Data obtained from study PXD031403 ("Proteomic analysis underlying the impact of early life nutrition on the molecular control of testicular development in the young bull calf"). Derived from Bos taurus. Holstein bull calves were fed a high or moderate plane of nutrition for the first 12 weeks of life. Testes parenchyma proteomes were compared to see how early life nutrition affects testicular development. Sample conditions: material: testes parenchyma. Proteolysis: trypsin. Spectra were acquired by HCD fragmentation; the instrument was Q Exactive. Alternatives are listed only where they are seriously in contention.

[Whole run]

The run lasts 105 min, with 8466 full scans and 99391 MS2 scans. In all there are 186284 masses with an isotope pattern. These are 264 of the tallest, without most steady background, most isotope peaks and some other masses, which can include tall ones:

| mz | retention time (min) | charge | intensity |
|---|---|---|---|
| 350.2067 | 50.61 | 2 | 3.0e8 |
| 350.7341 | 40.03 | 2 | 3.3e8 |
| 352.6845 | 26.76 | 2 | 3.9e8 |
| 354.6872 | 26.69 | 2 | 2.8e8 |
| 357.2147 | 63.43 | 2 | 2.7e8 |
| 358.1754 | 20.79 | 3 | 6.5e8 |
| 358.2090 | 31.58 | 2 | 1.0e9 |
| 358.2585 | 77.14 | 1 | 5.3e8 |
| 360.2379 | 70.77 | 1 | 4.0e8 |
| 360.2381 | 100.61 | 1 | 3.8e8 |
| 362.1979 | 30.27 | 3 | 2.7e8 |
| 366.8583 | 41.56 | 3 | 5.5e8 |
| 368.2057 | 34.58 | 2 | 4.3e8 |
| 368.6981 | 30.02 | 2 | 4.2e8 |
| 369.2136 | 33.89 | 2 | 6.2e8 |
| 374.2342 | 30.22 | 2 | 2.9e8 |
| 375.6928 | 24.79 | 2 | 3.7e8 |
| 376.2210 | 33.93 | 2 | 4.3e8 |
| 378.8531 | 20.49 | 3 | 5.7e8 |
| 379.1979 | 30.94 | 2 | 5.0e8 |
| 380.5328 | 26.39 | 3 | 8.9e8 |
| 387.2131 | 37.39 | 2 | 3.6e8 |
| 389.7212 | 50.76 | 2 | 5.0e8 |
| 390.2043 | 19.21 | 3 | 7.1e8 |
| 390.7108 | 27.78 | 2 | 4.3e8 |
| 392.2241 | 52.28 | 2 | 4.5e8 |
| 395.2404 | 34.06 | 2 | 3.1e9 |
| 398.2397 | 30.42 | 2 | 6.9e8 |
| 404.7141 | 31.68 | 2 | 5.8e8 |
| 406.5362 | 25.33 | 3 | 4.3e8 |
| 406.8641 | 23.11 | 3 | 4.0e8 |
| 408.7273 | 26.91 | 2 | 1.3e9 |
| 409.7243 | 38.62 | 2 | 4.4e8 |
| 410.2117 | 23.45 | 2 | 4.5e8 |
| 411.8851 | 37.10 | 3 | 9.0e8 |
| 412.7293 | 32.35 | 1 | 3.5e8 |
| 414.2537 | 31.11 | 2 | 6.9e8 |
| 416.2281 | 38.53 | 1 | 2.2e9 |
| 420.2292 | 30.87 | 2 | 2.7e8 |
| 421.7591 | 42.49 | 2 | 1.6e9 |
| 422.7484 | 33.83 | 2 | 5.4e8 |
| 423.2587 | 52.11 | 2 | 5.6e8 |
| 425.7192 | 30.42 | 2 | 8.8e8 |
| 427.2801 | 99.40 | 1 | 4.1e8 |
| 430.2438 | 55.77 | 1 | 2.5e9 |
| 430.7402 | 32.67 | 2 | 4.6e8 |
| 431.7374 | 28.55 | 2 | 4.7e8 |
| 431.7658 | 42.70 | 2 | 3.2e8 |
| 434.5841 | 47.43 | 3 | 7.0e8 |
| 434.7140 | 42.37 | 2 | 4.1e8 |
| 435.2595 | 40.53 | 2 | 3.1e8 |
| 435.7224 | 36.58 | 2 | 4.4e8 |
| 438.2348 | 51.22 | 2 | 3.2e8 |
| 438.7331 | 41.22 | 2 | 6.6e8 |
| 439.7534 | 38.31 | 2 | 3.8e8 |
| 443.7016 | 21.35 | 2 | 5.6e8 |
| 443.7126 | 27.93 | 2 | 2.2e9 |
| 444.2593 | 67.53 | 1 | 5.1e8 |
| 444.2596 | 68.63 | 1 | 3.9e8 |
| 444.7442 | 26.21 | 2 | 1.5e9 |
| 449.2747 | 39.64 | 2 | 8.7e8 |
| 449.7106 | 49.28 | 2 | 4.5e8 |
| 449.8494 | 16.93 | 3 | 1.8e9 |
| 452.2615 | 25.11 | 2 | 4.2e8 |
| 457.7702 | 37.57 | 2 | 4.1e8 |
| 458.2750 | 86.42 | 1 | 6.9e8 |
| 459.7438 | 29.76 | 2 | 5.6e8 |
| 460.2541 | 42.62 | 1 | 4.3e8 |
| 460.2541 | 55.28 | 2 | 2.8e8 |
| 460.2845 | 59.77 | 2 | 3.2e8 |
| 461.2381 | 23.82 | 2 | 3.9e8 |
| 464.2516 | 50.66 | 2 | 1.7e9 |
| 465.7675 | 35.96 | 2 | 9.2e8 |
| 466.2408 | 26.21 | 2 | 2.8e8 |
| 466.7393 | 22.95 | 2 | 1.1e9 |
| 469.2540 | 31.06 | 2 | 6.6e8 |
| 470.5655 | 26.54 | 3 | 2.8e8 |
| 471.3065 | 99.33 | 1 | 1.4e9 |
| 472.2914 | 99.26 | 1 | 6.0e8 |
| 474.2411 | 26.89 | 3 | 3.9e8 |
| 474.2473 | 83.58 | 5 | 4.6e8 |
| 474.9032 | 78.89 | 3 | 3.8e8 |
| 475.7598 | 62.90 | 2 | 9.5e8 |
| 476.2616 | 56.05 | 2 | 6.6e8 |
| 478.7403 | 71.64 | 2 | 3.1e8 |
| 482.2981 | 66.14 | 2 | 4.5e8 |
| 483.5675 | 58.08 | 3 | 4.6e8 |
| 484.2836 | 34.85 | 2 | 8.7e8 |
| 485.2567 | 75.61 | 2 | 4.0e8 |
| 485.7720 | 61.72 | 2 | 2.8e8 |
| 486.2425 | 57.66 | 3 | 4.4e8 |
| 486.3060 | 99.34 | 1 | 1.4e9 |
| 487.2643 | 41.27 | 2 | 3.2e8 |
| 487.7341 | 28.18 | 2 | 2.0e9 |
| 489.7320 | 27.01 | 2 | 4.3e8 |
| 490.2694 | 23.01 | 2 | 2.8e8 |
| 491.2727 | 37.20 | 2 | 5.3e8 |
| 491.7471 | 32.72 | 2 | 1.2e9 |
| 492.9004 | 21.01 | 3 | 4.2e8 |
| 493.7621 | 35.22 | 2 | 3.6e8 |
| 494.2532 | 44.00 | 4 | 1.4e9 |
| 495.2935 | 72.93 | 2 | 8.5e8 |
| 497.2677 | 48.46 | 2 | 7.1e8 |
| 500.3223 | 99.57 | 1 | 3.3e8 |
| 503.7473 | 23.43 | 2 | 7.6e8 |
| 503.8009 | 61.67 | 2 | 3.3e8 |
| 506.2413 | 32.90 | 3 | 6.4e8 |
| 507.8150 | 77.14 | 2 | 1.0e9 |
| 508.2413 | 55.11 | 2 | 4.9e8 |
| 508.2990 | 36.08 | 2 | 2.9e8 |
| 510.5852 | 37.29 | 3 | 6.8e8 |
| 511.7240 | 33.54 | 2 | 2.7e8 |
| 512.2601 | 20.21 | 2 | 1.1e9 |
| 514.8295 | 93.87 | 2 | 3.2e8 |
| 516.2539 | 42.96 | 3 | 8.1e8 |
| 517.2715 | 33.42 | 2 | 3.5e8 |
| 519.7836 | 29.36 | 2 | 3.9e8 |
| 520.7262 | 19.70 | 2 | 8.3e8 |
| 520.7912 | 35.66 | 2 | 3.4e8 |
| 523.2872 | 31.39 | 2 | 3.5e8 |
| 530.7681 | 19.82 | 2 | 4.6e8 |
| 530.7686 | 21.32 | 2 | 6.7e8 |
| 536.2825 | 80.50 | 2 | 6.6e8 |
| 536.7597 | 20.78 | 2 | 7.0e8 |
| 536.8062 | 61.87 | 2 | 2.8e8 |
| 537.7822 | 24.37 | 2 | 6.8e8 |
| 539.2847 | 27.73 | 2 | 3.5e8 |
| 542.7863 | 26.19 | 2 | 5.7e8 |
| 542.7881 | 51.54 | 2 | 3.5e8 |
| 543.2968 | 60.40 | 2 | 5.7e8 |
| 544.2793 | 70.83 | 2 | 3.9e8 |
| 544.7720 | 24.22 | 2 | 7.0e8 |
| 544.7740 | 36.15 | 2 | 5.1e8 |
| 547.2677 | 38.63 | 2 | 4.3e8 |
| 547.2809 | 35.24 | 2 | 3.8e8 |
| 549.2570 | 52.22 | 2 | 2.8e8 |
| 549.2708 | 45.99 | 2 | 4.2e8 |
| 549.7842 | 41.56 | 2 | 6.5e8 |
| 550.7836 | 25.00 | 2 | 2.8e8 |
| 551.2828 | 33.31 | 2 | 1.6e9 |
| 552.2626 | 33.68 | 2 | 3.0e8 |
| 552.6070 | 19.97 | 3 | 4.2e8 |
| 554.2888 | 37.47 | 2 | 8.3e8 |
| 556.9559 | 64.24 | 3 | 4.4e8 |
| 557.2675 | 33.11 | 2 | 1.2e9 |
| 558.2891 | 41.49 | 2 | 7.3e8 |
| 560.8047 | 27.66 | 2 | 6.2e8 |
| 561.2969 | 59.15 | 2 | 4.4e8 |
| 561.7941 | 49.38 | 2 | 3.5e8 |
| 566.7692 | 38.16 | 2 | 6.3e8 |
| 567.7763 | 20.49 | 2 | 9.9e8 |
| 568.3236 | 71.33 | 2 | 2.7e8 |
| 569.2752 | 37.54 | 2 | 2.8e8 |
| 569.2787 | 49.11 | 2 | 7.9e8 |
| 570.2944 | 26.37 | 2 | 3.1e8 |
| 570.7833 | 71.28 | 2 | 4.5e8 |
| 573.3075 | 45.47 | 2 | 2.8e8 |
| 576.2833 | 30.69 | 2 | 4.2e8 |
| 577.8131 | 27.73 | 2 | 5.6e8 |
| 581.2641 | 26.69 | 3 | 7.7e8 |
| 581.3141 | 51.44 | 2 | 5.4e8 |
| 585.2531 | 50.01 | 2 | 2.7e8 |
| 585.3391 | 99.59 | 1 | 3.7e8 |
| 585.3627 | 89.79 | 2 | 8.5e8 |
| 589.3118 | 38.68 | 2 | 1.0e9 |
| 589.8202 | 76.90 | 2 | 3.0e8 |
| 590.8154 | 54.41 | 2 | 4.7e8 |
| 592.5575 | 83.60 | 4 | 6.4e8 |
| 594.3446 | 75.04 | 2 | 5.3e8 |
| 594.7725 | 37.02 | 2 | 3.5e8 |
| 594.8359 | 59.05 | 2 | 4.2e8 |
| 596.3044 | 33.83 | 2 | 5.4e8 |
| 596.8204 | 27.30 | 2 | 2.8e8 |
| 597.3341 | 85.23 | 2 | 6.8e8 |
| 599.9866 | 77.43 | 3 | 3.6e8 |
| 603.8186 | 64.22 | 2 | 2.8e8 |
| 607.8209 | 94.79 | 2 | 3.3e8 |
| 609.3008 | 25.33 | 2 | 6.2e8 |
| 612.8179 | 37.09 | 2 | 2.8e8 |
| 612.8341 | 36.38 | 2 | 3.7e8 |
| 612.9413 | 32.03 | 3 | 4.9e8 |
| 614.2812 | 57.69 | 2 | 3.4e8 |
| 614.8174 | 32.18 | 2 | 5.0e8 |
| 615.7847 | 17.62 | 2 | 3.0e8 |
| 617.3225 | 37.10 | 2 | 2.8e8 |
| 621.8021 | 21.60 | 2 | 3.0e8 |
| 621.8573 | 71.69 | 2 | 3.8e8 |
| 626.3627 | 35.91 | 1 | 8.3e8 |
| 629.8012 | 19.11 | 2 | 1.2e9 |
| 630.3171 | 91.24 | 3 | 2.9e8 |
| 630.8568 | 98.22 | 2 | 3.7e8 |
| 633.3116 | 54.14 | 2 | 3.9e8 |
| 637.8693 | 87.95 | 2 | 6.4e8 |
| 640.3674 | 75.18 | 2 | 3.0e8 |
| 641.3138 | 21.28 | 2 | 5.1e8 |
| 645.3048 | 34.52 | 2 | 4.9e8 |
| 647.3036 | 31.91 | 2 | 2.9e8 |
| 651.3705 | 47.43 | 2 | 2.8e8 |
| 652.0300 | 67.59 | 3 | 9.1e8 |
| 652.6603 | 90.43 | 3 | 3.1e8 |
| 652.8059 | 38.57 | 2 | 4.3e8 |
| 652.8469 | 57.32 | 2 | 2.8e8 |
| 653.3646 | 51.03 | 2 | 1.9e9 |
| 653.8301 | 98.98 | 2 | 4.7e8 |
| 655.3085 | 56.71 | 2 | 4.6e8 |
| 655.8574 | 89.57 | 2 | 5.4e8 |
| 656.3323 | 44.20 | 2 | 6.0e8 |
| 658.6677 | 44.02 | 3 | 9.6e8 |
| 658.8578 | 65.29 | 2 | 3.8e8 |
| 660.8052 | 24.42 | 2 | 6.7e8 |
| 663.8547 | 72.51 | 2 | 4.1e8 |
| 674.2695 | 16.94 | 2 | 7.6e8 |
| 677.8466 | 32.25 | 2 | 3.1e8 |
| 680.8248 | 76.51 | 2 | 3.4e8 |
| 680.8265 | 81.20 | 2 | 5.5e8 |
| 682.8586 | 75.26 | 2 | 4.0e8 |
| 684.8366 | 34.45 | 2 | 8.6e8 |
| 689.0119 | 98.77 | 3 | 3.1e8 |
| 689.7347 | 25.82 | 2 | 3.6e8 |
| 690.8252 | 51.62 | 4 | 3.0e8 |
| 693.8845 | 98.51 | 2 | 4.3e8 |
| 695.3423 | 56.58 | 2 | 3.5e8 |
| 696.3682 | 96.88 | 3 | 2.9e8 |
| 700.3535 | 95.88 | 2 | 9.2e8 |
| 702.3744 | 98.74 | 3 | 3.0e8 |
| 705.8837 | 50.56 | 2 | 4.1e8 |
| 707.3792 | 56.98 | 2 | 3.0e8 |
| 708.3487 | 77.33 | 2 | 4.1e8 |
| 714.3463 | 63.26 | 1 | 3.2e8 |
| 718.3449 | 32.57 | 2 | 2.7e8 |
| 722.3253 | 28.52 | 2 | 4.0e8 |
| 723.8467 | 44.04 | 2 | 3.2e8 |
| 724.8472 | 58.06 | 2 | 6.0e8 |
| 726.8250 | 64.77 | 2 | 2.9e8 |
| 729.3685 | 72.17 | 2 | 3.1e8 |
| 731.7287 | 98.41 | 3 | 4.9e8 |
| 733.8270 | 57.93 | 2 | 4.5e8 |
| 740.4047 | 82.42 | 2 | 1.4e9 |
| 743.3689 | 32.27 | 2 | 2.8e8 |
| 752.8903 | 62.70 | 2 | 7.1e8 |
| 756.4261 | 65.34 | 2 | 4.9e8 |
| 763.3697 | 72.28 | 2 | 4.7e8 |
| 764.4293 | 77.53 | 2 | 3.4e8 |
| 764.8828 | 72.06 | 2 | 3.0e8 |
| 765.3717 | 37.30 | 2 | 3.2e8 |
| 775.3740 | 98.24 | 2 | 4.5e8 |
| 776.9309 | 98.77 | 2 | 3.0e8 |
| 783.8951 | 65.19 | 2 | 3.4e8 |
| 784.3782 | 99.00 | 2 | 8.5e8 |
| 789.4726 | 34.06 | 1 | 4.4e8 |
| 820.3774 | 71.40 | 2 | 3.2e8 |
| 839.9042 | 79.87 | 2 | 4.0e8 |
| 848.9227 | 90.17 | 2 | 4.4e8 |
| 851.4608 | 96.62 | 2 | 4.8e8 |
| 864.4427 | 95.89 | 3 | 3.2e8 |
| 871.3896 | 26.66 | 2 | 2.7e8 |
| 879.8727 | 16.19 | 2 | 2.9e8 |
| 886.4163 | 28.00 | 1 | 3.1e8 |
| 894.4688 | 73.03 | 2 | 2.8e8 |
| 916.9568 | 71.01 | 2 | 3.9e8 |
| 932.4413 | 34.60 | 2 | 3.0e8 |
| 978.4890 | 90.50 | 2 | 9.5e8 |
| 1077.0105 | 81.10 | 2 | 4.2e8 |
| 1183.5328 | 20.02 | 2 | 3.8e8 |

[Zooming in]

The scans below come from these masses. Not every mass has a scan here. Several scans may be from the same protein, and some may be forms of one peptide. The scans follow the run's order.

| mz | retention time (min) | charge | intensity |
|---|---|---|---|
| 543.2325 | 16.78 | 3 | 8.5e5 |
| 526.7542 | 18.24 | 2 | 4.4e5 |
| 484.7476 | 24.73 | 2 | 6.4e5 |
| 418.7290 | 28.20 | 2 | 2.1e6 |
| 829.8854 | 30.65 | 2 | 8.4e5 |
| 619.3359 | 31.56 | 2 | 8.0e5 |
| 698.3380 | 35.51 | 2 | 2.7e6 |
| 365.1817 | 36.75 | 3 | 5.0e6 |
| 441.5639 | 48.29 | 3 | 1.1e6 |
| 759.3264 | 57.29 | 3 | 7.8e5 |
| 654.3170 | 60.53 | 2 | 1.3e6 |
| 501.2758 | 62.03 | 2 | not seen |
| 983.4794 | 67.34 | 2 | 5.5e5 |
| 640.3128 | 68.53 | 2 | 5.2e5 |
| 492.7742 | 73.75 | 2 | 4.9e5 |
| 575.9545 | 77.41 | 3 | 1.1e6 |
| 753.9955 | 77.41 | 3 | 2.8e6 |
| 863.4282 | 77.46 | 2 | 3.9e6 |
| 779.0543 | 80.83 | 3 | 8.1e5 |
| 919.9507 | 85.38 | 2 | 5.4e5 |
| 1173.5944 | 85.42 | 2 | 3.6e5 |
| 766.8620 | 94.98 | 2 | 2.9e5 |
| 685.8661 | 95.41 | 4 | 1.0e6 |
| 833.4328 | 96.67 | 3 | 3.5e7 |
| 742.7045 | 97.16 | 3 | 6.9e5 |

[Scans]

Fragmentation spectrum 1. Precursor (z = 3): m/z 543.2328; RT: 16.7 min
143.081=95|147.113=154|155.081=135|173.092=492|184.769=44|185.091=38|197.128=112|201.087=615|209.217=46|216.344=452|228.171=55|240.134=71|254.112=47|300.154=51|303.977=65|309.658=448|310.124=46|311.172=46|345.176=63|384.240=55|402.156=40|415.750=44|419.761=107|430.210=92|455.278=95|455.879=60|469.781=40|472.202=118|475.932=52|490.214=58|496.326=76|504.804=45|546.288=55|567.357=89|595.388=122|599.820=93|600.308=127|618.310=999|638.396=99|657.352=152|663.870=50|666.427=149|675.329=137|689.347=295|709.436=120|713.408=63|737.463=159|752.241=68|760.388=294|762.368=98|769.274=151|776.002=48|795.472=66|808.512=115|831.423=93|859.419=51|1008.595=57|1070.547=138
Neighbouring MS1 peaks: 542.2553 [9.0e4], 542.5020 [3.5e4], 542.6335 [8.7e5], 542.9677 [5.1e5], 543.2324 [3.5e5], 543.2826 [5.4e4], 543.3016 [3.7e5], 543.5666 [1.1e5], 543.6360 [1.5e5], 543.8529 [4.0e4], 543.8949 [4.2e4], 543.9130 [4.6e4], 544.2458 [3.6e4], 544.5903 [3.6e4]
Candidates: {"EAHSDDNPSEGDGAVK": "very likely"}
From: Rho guanine nucleotide exchange factor 12 (ARHGEF12, A0A3Q1MN47)
Peak assignments:
b2+: 201.087
a2+: 173.092
y1+: 147.113
b7+: 769.274
y7+: 675.329
y8+: 762.368
y9++: 430.210
b7-NH3+: 752.241
y2-H2O+: 228.171
y6+: 546.288
y9+: 859.419

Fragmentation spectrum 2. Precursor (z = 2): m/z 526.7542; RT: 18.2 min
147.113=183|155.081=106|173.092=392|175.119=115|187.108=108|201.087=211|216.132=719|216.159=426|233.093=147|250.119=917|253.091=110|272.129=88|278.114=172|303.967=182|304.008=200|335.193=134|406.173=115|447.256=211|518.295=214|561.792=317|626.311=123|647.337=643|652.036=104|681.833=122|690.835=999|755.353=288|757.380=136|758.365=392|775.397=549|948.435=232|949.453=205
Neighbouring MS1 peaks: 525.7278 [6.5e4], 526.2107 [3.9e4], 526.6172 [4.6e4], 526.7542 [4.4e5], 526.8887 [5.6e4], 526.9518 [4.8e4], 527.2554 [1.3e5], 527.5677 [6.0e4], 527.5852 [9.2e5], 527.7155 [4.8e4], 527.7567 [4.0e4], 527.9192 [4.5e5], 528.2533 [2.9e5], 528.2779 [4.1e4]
Candidates: {"NYQEAAASAK": "near certain"}
From: Coiled-coil and C2 domain-containing protein 1B (CC2D1B, F1N7R5)
Peak assignments:
a2+: 250.119
y7+: 647.337
y8+: 775.397
y8-NH3+: 758.365
y6+: 518.295
y5+: 447.256
y1+: 147.113
b2+: 278.114
y8-H2O+: 757.380
b3+: 406.173

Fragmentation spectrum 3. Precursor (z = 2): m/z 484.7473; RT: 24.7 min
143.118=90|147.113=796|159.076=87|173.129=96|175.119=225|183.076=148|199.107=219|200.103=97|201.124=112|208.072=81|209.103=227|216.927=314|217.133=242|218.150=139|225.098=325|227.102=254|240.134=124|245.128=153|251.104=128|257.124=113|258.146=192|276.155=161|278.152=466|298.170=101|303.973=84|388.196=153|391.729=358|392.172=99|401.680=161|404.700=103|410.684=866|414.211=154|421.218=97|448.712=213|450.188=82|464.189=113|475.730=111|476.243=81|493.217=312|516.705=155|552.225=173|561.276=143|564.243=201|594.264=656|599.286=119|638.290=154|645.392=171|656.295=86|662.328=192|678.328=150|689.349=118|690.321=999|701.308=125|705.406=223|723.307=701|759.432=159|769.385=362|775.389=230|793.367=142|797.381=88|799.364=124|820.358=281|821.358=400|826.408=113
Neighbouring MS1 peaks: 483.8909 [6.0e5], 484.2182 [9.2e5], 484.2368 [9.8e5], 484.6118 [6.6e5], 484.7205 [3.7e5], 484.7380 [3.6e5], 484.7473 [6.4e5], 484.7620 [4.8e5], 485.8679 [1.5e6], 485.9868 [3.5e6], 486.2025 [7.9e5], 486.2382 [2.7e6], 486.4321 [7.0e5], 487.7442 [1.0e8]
Candidates: {"AQGLYAAM(+15.99)K": "very likely"}
From: Epiplakin 1 (EPPK1, A0A3Q1LMV9)
Peak assignments:
y1+: 147.113
y7+: 769.385
b2-NH3+: 183.076
y5+: 599.286
b3+: 257.124
b2+: 200.103
Further peaks fit a co-eluting peptide: FPETTGC(+57.02)R (2+, m/z 484.22): y1+ 175.119, b2+ 245.128, y3+ 392.172, y4+ 493.217, y5+ 594.264, y6+ 723.307, y7+ 820.358

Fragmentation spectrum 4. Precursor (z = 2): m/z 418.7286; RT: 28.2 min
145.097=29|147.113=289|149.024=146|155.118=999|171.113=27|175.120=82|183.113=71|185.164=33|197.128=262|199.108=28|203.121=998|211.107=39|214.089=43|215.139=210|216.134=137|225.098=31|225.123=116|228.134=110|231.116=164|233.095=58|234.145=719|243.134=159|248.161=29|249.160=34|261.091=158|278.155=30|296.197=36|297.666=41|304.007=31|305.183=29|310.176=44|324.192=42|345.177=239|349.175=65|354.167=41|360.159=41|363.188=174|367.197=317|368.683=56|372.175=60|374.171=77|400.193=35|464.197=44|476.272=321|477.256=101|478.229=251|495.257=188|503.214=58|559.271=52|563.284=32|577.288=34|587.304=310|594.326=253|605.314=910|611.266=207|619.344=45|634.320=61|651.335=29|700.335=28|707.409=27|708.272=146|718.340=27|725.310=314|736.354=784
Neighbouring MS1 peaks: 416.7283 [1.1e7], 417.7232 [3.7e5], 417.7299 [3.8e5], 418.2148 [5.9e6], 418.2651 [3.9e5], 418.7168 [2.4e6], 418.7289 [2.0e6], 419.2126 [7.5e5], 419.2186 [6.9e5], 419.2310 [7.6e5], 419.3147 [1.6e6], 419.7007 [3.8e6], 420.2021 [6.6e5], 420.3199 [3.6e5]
Candidates: {"ELVQGYK": "near certain"}
From: Epiplakin 1 (EPPK1, A0A3Q1LMV9)
Peak assignments:
y3+: 367.197
y1+: 147.113
y5+: 594.326
y4-NH3+: 478.229
a2+: 215.139
y4+: 495.257
b2+: 243.134
b2-H2O+: 225.123
y2+: 310.176
b3-H2O+: 324.192
y5++: 297.666
y6+: 707.409
Further peaks fit a co-eluting peptide: INFDDSK (2+, m/z 419.70): b2+ 228.134, y2+ 234.145, y3+ 349.175, y4+ 464.197, y5+ 611.266, y6+ 725.310

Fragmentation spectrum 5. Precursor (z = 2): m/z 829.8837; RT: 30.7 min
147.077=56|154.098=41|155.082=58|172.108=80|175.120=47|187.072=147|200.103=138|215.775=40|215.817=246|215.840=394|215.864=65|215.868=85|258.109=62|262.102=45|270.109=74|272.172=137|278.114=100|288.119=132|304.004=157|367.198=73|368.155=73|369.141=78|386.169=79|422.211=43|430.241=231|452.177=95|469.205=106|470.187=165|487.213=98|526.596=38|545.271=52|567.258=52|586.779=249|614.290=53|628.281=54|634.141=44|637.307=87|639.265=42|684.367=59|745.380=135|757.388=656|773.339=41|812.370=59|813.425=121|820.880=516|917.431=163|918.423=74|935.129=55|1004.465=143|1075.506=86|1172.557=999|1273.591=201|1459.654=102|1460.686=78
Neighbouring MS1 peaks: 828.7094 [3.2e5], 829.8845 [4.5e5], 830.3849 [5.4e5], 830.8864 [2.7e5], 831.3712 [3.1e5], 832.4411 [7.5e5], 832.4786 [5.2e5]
Candidates: {"QAGETPASGDSLDGTPR": "near certain"}
From: Rho guanine nucleotide exchange factor 12 (ARHGEF12, A0A3Q1MN47)
Peak assignments:
y12+: 1172.557
precursor-H2O++: 820.880
y12++: 586.779
y4+: 430.241
y13+: 1273.591
b5-NH3+: 470.187
y9+: 917.431
int. GE: 187.072
y10+: 1004.465
b2+: 200.103
y2+: 272.172
y7+: 745.380
int. GET: 288.119
b5-H2O+: 469.205
y15+: 1459.654
b5+: 487.213
y13++: 637.307
y11+: 1075.506
a2+: 172.108
b4+: 386.169
b4-NH3+: 369.141
int. GET-H2O: 270.109
b4-H2O+: 368.155
int. AGE: 258.109
y5+: 545.271
y1+: 175.120

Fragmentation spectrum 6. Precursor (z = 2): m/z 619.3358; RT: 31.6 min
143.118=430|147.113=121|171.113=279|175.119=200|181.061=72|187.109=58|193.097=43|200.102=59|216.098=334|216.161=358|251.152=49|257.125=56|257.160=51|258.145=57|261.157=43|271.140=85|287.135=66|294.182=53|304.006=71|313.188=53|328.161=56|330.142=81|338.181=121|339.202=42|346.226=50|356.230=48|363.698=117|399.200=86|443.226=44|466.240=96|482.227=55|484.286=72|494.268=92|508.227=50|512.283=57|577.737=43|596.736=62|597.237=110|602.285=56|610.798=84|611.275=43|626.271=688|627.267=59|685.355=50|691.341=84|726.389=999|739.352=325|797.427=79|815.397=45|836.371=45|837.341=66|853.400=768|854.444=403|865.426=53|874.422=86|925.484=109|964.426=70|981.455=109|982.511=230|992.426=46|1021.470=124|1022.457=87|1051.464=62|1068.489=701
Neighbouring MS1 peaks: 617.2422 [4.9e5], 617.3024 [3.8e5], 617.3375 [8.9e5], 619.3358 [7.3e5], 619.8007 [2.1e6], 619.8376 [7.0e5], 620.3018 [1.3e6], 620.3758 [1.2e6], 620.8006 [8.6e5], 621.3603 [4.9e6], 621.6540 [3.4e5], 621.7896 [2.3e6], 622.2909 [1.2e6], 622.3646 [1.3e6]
Candidates: {"AALGAGAPSAPQAR": "very likely"}
From: Epiplakin 1 (EPPK1, A0A3Q1LMV9)
Peak assignments:
y7+: 726.389
y9+: 854.444
y11+: 982.511
y1+: 175.119
y7++: 363.698
y10+: 925.484
b7-H2O+: 494.268
y8+: 797.427
a7+: 484.286
int. AGA: 200.102
b7+: 512.283
int. GAGA: 257.125
b4+: 313.188
Further peaks fit a co-eluting peptide: AVSQNIC(+57.02)QYR (2+, m/z 619.80): b2+ 171.113, b3+ 258.145, y2+ 338.181, y3+ 466.240, y4+ 626.271, y5+ 739.352, y6+ 853.400, y7+ 981.455, y8+ 1068.489

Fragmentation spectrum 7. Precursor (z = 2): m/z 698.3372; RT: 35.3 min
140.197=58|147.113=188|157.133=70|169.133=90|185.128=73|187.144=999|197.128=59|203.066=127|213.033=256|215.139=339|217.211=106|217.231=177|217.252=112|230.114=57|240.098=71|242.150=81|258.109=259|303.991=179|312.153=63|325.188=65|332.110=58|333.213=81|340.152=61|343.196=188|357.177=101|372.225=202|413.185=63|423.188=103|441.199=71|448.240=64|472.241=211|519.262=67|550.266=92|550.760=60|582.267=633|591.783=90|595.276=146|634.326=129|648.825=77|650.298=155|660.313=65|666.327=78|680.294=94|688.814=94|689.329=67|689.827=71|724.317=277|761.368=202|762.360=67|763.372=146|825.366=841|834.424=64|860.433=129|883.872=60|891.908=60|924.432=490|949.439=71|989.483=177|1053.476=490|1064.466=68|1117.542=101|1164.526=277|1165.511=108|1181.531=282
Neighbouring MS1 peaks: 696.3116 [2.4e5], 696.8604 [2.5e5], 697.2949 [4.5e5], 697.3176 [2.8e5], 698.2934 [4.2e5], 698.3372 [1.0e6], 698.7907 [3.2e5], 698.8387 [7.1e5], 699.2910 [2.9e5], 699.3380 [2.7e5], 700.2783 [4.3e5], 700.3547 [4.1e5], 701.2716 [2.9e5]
Candidates: {"TLQEVTEM(+15.99)DSVK": "near certain"}
From: Epiplakin 1 (EPPK1, A0A3Q1LMV9)
Peak assignments:
a2+: 187.144
y7+: 825.366
y10-H2O++: 582.267
y8+: 924.432
y9+: 1053.476
b2+: 215.139
y10+: 1181.531
y6+: 724.317
int. QE: 258.109
b4+: 472.241
y7-CH4SO+: 761.368
y1+: 147.113
b3+: 343.196
y9-CH4SO+: 989.483
y5+: 595.276
y8-CH4SO+: 860.433
int. DS: 203.066
int. QEV: 357.177
y10-CH4SO+: 1117.542
int. LQ: 242.150
y3+: 333.213
int. QE-H2O: 240.098
precursor-NH3++: 689.827
precursor-H2O++: 689.329
b3-H2O+: 325.188
y4+: 448.240
y7++: 413.185
b2-H2O+: 197.128
int. QE-CO: 230.114

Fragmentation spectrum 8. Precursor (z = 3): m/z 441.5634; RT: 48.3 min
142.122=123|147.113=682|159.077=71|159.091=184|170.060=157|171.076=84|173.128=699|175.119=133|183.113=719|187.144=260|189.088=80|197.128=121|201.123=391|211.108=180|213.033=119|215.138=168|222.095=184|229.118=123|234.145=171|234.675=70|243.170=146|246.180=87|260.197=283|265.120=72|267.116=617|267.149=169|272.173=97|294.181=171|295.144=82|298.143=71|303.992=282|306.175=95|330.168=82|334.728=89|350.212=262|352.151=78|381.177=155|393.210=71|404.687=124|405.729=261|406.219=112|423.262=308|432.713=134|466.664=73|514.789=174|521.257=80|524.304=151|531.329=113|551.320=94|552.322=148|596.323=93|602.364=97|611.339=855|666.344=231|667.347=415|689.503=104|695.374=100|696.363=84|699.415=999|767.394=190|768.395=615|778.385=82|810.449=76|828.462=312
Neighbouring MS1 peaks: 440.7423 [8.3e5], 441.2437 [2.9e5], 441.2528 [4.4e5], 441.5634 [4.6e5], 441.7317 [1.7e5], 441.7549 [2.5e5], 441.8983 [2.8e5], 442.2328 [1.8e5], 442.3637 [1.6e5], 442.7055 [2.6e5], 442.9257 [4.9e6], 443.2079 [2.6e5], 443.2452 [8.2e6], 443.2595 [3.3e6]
Candidates: {"MYSIEPADRLK": "near certain"}
From: Ubiquitin-like modifier-activating enzyme 6 (UBA6, A4FV03)
Peak assignments:
y6+: 699.415
y1+: 147.113
a2+: 267.116
y7+: 828.462
y2+: 260.197
y6++: 350.212
y7-H2O++: 405.729
y9++: 514.789
y2-NH3+: 243.170
y4+: 531.329
y7-NH3++: 406.219
y5+: 602.364
y10++: 596.323
y7-H2O+: 810.449
int. EPA: 298.143
Further peaks fit a co-eluting peptide: LTDFGLSK (2+, m/z 440.74): b2+ 215.138, y2+ 234.145, b3+ 330.168, y5+ 551.320, y6+ 666.344, y7+ 767.394

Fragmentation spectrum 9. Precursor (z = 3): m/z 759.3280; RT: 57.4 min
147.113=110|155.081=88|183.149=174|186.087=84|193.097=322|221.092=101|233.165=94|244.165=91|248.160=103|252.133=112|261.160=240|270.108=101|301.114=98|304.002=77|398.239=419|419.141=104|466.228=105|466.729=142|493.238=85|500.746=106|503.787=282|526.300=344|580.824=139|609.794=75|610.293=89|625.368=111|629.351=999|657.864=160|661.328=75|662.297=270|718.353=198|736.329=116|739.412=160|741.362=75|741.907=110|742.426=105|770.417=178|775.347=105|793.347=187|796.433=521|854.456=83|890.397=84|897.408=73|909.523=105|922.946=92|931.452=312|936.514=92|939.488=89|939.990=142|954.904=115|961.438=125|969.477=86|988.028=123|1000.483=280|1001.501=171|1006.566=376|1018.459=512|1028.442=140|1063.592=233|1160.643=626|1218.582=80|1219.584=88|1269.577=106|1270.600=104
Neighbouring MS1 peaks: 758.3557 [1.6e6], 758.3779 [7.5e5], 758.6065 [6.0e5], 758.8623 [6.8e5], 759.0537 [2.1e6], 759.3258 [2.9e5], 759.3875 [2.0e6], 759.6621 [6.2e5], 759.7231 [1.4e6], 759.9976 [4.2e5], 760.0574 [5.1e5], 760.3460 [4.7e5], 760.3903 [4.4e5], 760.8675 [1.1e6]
Candidates: {"GYFDEEM(+15.99)NRVLEDPSDDTK": "very likely"}
From: Epiplakin 1 (EPPK1, A0A3Q1LMV9)
Peak assignments:
a2+: 193.097
y6+: 662.297
y17++: 1028.442
y16++: 954.904
y1+: 147.113
y2+: 248.160
b2+: 221.092
y15++: 897.408

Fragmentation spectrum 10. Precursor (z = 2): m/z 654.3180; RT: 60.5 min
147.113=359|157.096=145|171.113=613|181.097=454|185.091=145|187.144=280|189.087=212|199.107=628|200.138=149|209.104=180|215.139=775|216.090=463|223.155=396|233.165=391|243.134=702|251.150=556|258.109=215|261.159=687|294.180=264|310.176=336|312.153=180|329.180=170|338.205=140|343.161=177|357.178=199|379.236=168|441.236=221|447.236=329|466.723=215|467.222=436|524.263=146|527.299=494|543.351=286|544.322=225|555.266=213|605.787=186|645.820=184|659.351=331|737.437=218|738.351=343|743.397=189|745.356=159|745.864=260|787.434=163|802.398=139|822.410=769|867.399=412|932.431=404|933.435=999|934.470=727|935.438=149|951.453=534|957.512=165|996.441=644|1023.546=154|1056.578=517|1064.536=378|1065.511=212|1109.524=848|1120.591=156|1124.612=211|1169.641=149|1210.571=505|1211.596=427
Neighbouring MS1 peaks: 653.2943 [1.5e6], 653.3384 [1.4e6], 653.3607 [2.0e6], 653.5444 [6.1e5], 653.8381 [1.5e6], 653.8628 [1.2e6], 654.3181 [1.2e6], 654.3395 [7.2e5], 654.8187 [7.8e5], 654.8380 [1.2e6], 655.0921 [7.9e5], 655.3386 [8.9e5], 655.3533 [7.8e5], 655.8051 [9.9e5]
Candidates: {"PTLEEYQHYK": "near certain"}
From: Heterogeneous nuclear ribonucleoprotein K (HNRNPK, A0A3Q1N9S5)
Peak assignments:
y8+: 1109.524
y7+: 996.441
b2+: 199.107
a2+: 171.113
y9+: 1210.571
b2-H2O+: 181.097
y6+: 867.399
y1+: 147.113
y5+: 738.351
y2+: 310.176
y3+: 447.236
b3-H2O+: 294.180
b4+: 441.236
y8++: 555.266
y9++: 605.787

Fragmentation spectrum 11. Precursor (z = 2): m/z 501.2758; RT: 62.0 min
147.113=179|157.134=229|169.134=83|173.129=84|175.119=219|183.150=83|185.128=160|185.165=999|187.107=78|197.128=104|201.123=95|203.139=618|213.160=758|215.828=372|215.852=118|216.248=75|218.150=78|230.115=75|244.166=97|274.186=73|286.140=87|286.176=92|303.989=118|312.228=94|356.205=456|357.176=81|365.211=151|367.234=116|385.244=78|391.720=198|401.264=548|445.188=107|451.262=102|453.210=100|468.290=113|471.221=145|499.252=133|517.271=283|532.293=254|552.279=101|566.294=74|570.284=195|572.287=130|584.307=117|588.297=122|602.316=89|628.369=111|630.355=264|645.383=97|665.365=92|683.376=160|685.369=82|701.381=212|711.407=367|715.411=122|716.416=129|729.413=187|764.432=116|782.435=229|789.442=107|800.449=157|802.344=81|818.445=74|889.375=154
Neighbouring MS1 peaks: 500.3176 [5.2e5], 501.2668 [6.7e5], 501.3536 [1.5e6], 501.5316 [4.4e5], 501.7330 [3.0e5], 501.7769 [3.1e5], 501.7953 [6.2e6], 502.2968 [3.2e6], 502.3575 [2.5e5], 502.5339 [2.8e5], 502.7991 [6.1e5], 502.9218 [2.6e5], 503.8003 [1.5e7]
Candidates: {"ADVALPM(+15.99)LR": "very likely"}
From: Epiplakin 1 (EPPK1, A0A3Q1LMV9)
Peak assignments:
y4+: 532.293
y1+: 175.119
y6+: 716.416
y4-CH4SO+: 468.290
y5+: 645.383
b3+: 286.140
b4+: 357.176

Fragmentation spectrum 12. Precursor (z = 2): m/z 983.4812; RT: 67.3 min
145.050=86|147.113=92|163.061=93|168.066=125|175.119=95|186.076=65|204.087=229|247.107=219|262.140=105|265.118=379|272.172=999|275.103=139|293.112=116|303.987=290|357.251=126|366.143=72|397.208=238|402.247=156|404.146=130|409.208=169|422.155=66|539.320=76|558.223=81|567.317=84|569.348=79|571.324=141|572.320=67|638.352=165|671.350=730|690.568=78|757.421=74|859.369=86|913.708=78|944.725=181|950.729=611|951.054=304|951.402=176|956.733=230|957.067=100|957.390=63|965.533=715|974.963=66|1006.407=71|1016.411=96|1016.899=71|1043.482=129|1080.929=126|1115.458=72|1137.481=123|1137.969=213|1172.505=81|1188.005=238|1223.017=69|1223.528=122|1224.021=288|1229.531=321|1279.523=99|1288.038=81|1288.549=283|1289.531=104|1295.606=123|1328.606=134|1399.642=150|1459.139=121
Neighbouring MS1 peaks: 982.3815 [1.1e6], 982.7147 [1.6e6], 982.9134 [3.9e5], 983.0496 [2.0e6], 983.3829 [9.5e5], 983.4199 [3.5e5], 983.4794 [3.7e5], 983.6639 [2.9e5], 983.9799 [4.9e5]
Candidates: {"PLADGLAVGEGEADPGDGLGR": "very likely"}
From: Rho guanine nucleotide exchange factor 12 (ARHGEF12, A0A3Q1MN47)
Peak assignments:
y7+: 671.350
y13+: 1229.531
b4+: 397.208
b7+: 638.352
y4+: 402.247
y15+: 1399.642
y14+: 1328.606
y11+: 1043.482
b14+: 1295.606
y1+: 175.119
b6+: 567.317
y12+: 1172.505
a6+: 539.320
precursor-NH3++: 974.963

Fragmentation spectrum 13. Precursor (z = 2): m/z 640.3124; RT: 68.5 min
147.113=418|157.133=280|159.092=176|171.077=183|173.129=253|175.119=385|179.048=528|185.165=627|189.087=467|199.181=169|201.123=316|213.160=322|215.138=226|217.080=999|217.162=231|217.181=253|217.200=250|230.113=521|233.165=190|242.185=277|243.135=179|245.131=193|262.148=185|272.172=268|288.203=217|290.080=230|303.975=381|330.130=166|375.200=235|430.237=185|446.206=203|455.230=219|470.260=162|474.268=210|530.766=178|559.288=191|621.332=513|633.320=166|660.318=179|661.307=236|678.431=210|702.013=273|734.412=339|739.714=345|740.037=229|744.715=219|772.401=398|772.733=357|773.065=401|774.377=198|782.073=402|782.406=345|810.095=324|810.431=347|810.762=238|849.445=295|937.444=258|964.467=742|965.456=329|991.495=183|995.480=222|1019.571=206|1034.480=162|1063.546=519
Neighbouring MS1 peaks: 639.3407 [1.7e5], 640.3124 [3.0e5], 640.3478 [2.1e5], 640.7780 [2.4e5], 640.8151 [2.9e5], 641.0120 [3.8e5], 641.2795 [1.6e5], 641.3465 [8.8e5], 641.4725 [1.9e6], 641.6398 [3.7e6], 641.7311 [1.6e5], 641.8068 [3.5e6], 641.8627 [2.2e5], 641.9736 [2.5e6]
Candidates: {"SEVDDLFVAER": "near certain"}
From: Rho guanine nucleotide exchange factor 12 (ARHGEF12, A0A3Q1MN47)
Peak assignments:
b2+: 217.080
y8+: 964.467
y9+: 1063.546
y5+: 621.332
a2+: 189.087
y1+: 175.119
y6+: 734.412
y7+: 849.445
y3+: 375.200
y4+: 474.268
int. VDD: 330.130

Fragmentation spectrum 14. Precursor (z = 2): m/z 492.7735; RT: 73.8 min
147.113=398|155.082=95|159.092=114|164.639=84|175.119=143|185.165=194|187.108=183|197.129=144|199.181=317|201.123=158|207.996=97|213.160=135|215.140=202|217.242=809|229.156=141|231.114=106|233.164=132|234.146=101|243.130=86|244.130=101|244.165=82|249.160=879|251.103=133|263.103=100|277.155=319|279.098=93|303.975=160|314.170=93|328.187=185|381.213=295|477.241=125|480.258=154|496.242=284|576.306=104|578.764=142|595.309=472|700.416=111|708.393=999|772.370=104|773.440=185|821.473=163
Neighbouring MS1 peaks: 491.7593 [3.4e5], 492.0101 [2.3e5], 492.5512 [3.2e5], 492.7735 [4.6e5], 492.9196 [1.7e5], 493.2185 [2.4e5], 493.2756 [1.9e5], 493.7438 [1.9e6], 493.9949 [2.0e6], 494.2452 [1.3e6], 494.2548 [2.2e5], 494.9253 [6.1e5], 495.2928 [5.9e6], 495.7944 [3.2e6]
Candidates: {"YLIVDFSK": "near certain"}
From: Ubiquitin-like modifier-activating enzyme 6 (UBA6, A4FV03)
Peak assignments:
y6+: 708.393
a2+: 249.160
y5+: 595.309
y1+: 147.113
b2+: 277.155
y3+: 381.213
y4+: 496.242
int. IV-CO: 185.165
int. IVD: 328.187
y7+: 821.473
int. IV: 213.160
y2+: 234.146
int. DF: 263.103

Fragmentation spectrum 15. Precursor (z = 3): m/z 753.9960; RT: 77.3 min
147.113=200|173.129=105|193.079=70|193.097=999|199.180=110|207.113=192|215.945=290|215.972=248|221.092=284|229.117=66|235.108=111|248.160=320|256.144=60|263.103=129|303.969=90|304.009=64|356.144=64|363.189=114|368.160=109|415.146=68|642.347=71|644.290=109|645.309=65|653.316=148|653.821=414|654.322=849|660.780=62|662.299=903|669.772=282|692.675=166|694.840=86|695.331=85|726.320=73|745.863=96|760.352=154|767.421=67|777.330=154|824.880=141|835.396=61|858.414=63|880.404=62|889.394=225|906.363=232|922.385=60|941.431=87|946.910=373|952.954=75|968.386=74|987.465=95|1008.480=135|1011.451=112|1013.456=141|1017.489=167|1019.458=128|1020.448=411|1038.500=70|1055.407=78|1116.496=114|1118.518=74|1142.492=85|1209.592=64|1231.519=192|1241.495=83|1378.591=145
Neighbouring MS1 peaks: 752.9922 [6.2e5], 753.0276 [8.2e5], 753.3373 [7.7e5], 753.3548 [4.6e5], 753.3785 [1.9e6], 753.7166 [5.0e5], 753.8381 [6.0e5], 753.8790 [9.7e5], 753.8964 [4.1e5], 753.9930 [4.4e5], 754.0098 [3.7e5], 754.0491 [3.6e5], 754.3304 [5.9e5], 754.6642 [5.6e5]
Against scan 9, this peptide measures about 16.00 Da lighter. Recurring here: that scan's b2+, y1+, y2+ and y6+. Moved by the same mass, divided by the ion's charge: that scan's y15++ to 889.394, y16++ to 946.910, y17++ to 1020.448.
Candidates: {"GYFDEEMNRVLEDPSDDTK": "near certain"}
From: Epiplakin 1 (EPPK1, A0A3Q1LMV9)
Peak assignments:
a2+: 193.097
y6+: 662.299
y17++: 1020.448
y16++: 946.910
y2+: 248.160
b2+: 221.092
y8+: 906.363
y15++: 889.394
y1+: 147.113
y13++: 760.352
y7+: 777.330
y14++: 824.880
int. FD: 263.103
y9+: 1019.458
y3+: 363.189
y17-H2O++: 1011.451
int. FD-CO: 235.108
y6-H2O+: 644.290
b3+: 368.160
y12++: 694.840
y10+: 1118.518
int. DPSD: 415.146
y15-H2O++: 880.404

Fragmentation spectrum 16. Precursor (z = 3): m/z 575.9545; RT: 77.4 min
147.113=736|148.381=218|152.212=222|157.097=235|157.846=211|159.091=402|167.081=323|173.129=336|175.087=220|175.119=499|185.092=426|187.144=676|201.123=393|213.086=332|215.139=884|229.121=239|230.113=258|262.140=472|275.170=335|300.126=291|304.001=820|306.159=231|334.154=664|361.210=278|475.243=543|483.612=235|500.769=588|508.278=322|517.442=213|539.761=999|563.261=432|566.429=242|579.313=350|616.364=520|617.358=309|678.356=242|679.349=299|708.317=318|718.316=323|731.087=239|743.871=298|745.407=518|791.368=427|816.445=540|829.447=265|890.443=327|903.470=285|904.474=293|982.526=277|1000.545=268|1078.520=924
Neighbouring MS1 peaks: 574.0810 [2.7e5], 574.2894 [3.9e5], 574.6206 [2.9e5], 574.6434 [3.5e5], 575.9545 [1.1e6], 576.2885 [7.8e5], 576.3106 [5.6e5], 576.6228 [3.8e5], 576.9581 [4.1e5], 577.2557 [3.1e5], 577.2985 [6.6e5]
Candidates: {"FWQTYPSAEEVLQK": "near certain"}
From: Ubiquitin-like modifier-activating enzyme 6 (UBA6, A4FV03)
Peak assignments:
y1+: 147.113
b2+: 334.154
y9++: 500.769
y7+: 816.445
y5+: 616.364
y6+: 745.407
b4+: 563.261
immonium W: 159.091
y2+: 275.170
b5-H2O+: 708.317
y8+ isotope: 904.474
y8+: 903.470
y9-H2O+: 982.526
a2+: 306.159

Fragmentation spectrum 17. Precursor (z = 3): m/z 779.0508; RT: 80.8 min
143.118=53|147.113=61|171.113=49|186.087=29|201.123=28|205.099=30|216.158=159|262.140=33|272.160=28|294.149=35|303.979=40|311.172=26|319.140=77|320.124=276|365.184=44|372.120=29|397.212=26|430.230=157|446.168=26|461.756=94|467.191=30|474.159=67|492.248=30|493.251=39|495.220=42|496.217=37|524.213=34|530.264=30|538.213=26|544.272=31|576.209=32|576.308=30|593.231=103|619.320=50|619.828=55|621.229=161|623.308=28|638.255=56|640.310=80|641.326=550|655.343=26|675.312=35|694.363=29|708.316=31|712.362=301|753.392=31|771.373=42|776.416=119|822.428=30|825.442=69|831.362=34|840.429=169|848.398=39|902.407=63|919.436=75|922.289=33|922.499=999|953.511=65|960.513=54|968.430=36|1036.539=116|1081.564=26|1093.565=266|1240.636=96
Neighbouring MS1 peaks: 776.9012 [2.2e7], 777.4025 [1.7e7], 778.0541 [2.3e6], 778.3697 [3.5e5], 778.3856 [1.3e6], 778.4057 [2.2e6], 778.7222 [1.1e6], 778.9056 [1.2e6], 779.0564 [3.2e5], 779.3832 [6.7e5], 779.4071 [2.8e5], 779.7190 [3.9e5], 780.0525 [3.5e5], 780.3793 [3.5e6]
Candidates: {"AVTGYTDPYTGQQISLFQAM(+15.99)K": "very likely"}
From: Epiplakin 1 (EPPK1, A0A3Q1LMV9)
Peak assignments:
y7+: 840.429
y5+: 640.310
y8+: 953.511
y1+: 147.113
a2+: 143.118
b2+: 171.113
y3+: 365.184
y4+: 493.251
b9+: 968.430
y2+: 294.149
y6+: 753.392
b7+: 708.316
b5+: 492.248
y7-H2O+: 822.428
b3+: 272.160
b4-H2O+: 311.172
y9+: 1081.564

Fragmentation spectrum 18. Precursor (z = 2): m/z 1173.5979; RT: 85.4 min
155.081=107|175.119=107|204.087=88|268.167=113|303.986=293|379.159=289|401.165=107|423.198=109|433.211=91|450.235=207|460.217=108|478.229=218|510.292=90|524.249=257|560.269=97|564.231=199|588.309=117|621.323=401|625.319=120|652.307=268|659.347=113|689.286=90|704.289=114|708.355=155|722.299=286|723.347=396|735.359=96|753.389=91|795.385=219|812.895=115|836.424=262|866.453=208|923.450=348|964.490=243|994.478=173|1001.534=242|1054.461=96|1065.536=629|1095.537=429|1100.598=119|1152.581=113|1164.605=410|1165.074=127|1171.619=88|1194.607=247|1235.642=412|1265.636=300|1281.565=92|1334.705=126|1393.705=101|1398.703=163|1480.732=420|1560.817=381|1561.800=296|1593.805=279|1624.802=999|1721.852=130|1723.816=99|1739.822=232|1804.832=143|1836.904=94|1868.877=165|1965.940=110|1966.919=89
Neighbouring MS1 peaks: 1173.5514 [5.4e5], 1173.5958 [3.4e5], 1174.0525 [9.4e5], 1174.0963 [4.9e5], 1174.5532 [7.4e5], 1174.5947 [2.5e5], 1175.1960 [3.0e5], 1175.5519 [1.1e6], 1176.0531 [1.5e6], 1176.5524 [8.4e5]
Candidates: {"GPLLEDGALSQAVTAGASSPEFTK": "near certain"}
From: Family with sequence similarity 98 member A (FAM98A, F1N0S9)
Peak assignments:
y11+: 1095.537
y15+: 1480.732
precursor-H2O++: 1164.605
y5+: 621.323
y9+: 923.450
y13+: 1265.636
y16+: 1593.805
y12+: 1194.607
y7+: 795.385
b9+: 866.453
y10+: 994.478
y6+: 708.355
y18+: 1721.852
precursor-NH3++: 1165.074
b14-H2O+: 1334.705
b6+: 625.319
b3+: 268.167
b12+: 1152.581
y20+: 1965.940
b2+: 155.081
int. SSPE: 401.165
y14+: 1393.705
b8-H2O+: 735.359
y19+: 1836.904
b8+: 753.389
b5+: 510.292
Further peaks fit a co-eluting peptide: ASYGVEDPEYAVTQLAQTTM(+15.99)R (2+, m/z 1173.55): y1+ 175.119, b4+ 379.159, b5+ 478.229, y4+ 524.249, y5+ 652.307, b7+ 722.299, y6+ 723.347, y7+ 836.424, y8+ 964.490, y9+ 1065.536, y11+ 1235.642, b12+ 1281.565, y12+ 1398.703, y14+ 1624.802, y15+ 1739.822, y16+ 1868.877

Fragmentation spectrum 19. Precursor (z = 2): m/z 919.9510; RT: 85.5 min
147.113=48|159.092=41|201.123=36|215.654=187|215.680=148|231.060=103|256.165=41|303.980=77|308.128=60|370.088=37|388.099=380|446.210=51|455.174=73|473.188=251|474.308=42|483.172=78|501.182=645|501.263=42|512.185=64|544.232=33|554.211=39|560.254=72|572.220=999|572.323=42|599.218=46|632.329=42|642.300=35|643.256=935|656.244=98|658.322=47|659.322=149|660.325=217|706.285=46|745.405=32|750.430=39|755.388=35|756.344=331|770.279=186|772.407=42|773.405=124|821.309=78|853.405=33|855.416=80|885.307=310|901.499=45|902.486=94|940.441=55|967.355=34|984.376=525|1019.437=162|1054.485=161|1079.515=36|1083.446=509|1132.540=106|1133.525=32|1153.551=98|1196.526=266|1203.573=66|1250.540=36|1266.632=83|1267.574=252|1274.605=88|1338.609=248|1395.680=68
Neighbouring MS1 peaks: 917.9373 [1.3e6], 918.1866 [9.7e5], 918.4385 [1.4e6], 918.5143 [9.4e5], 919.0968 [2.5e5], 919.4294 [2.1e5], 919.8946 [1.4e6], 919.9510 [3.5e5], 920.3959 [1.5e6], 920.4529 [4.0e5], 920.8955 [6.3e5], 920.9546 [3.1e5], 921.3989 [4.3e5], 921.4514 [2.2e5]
Candidates: {"VSAWELVNSEYVSEAR": "very likely"}
From: Epiplakin 1 (EPPK1, A0A3Q1LMV9)
Peak assignments:
y9+: 1054.485
y10+: 1153.551
y11+: 1266.632
y12+: 1395.680
y8+: 940.441
immonium W: 159.092
y7+: 853.405

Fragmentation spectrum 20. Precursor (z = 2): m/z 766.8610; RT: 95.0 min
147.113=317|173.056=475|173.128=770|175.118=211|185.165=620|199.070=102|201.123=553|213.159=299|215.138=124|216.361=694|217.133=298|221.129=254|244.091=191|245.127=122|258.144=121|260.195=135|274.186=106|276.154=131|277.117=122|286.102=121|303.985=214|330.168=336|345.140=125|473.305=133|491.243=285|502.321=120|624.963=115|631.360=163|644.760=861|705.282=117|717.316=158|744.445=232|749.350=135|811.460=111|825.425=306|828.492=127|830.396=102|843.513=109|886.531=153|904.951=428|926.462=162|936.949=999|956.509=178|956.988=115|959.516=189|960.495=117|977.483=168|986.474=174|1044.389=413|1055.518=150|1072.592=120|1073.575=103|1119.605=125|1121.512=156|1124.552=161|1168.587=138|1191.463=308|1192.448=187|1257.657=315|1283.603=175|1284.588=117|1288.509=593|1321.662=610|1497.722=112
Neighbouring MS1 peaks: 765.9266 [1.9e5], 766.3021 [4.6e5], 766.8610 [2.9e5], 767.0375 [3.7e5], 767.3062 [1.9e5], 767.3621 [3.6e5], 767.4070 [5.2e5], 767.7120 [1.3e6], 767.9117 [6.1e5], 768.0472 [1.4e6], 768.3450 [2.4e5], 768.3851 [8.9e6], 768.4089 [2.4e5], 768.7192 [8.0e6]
Candidates: {"TFC(+57.02)FESLEMQLK": "very likely"}
From: Ubiquitin-like modifier-activating enzyme 6 (UBA6, A4FV03)
Peak assignments:
y1+: 147.113
a2+: 221.129
y8+: 977.483
y9+: 1124.552
y2+: 260.195
y10+: 1284.588
Further peaks fit a co-eluting peptide: LVSDEM(+15.99)VLELIEK (2+, m/z 767.41): b2+ 213.159, y2+ 276.154, y4+ 502.321, y5+ 631.360, y6+ 744.445, y7+ 843.513

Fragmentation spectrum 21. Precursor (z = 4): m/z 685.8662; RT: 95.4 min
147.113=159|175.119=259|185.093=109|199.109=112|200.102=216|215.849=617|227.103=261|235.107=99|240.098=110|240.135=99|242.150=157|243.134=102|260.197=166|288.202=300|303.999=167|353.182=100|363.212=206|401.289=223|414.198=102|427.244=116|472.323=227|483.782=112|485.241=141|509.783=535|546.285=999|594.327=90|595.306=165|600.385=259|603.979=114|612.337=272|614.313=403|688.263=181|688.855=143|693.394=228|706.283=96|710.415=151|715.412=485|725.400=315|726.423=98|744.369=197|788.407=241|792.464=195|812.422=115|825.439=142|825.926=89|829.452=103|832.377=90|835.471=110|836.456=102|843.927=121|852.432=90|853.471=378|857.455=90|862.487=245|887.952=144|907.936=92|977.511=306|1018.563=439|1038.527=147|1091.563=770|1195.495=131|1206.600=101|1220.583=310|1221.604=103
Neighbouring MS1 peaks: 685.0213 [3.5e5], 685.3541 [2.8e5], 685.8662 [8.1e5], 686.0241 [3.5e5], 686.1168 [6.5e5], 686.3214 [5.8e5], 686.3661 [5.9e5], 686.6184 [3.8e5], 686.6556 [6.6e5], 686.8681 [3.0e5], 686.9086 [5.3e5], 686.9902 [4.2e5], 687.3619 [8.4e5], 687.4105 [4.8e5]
Candidates: {"QQLEILQLAQAQGLDPPSHHFELK": "very likely"}
From: Coiled-coil and C2 domain-containing protein 1B (CC2D1B, F1N7R5)
Peak assignments:
y9++: 546.285
y9+: 1091.563
b7+: 853.471
b5+: 612.337
y14++: 788.407
y13-NH3++: 744.369
y2+: 260.197
b5-NH3+: 595.306
y1+: 147.113
y16++: 887.952
y12++: 688.855
y15-NH3++: 843.927
b7-H2O+: 835.471
b2-NH3+: 240.098
int. QGLD: 414.198
b7-NH3+: 836.456
y10+: 1206.600
b3-NH3+: 353.182
b5-H2O+: 594.327
y15++: 852.432

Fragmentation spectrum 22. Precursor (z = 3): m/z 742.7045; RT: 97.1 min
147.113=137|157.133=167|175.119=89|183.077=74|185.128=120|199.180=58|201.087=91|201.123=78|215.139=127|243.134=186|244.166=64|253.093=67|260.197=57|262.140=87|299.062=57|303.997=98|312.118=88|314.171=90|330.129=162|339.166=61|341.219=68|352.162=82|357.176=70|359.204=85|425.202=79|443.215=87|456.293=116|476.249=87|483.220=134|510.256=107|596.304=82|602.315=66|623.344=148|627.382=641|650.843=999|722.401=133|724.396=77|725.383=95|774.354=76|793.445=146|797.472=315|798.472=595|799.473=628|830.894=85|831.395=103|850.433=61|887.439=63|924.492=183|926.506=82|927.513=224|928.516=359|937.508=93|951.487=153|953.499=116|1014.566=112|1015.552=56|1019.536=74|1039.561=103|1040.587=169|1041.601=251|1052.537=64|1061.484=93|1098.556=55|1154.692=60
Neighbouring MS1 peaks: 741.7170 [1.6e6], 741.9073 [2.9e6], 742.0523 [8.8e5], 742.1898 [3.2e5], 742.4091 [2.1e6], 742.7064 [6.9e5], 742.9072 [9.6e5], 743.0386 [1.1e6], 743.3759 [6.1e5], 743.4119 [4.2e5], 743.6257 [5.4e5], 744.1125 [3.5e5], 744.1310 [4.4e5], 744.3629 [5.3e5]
Candidates: {"AIASNEATTSDLQMAVLSFEK": "very likely"}
From: Ubiquitin-like modifier-activating enzyme 6 (UBA6, A4FV03)
Peak assignments:
y8+: 924.492
a2+: 157.133
y5+: 623.344
y7+: 793.445
y1+: 147.113
y6+: 722.401
b2+: 185.128
y4+: 510.256
b11+: 1061.484
y9+: 1052.537
Further peaks fit a co-eluting peptide: EAELLEPLMPAIR (2+, m/z 741.41): y1+ 175.119, b2+ 201.087, b3+ 330.129, b4+ 443.215, y4+ 456.293, y7+ 797.472

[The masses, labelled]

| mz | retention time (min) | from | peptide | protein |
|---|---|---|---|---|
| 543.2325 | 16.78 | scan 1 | EAHSDDNPSEGDGAVK | ARHGEF12 |
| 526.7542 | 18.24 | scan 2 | NYQEAAASAK | CC2D1B |
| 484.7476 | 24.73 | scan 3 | AQGLYAAM(+15.99)K | EPPK1 |
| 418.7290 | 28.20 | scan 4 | ELVQGYK | EPPK1 |
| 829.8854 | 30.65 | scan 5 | QAGETPASGDSLDGTPR | ARHGEF12 |
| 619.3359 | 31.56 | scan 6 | AALGAGAPSAPQAR | EPPK1 |
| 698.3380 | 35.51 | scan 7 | TLQEVTEM(+15.99)DSVK | EPPK1 |
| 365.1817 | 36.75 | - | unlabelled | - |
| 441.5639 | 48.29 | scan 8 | MYSIEPADRLK | UBA6 |
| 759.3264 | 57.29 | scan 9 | GYFDEEM(+15.99)NRVLEDPSDDTK | EPPK1 |
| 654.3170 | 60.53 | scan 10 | PTLEEYQHYK | HNRNPK |
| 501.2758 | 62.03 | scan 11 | ADVALPM(+15.99)LR | EPPK1 |
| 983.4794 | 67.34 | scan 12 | PLADGLAVGEGEADPGDGLGR | ARHGEF12 |
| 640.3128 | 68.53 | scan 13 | SEVDDLFVAER | ARHGEF12 |
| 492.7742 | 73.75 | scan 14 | YLIVDFSK | UBA6 |
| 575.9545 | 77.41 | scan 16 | FWQTYPSAEEVLQK | UBA6 |
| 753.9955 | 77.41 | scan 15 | GYFDEEMNRVLEDPSDDTK | EPPK1 |
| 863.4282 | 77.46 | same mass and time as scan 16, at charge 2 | FWQTYPSAEEVLQK | UBA6 |
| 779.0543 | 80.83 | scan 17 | AVTGYTDPYTGQQISLFQAM(+15.99)K | EPPK1 |
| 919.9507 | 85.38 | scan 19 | VSAWELVNSEYVSEAR | EPPK1 |
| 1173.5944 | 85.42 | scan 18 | GPLLEDGALSQAVTAGASSPEFTK | FAM98A |
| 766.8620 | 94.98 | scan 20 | TFC(+57.02)FESLEMQLK | UBA6 |
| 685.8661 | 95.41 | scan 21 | QQLEILQLAQAQGLDPPSHHFELK | CC2D1B |
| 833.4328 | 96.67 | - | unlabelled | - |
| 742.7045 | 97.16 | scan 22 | AIASNEATTSDLQMAVLSFEK | UBA6 |

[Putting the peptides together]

- Scans 1, 5, 12 and 13: 4 peptides of Rho guanine nucleotide exchange factor 12 (ARHGEF12, A0A3Q1MN47). These scans cover residues 271-291, 689-705, 1203-1213 and 1386-1401 of its 1544 residues.
- Scans 2 and 21: 2 peptides of Coiled-coil and C2 domain-containing protein 1B (CC2D1B, F1N7R5). These scans cover residues 175-184 and 665-688 of its 861 residues.
- Scans 3, 4, 6, 7, 9, 11, 15, 17 and 19: 8 peptides of Epiplakin 1 (EPPK1, A0A3Q1LMV9). These scans cover residues 27-40, 53-61, 687-707, 831-846, 876-884, 1707-1725, 1811-1817 and 2720-2731 of its 3449 residues.
- Scans 8, 14, 16, 20 and 22: 5 peptides of Ubiquitin-like modifier-activating enzyme 6 (UBA6, A4FV03). These scans cover residues 296-307, 311-318, 659-672, 831-851 and 872-882 of its 1057 residues.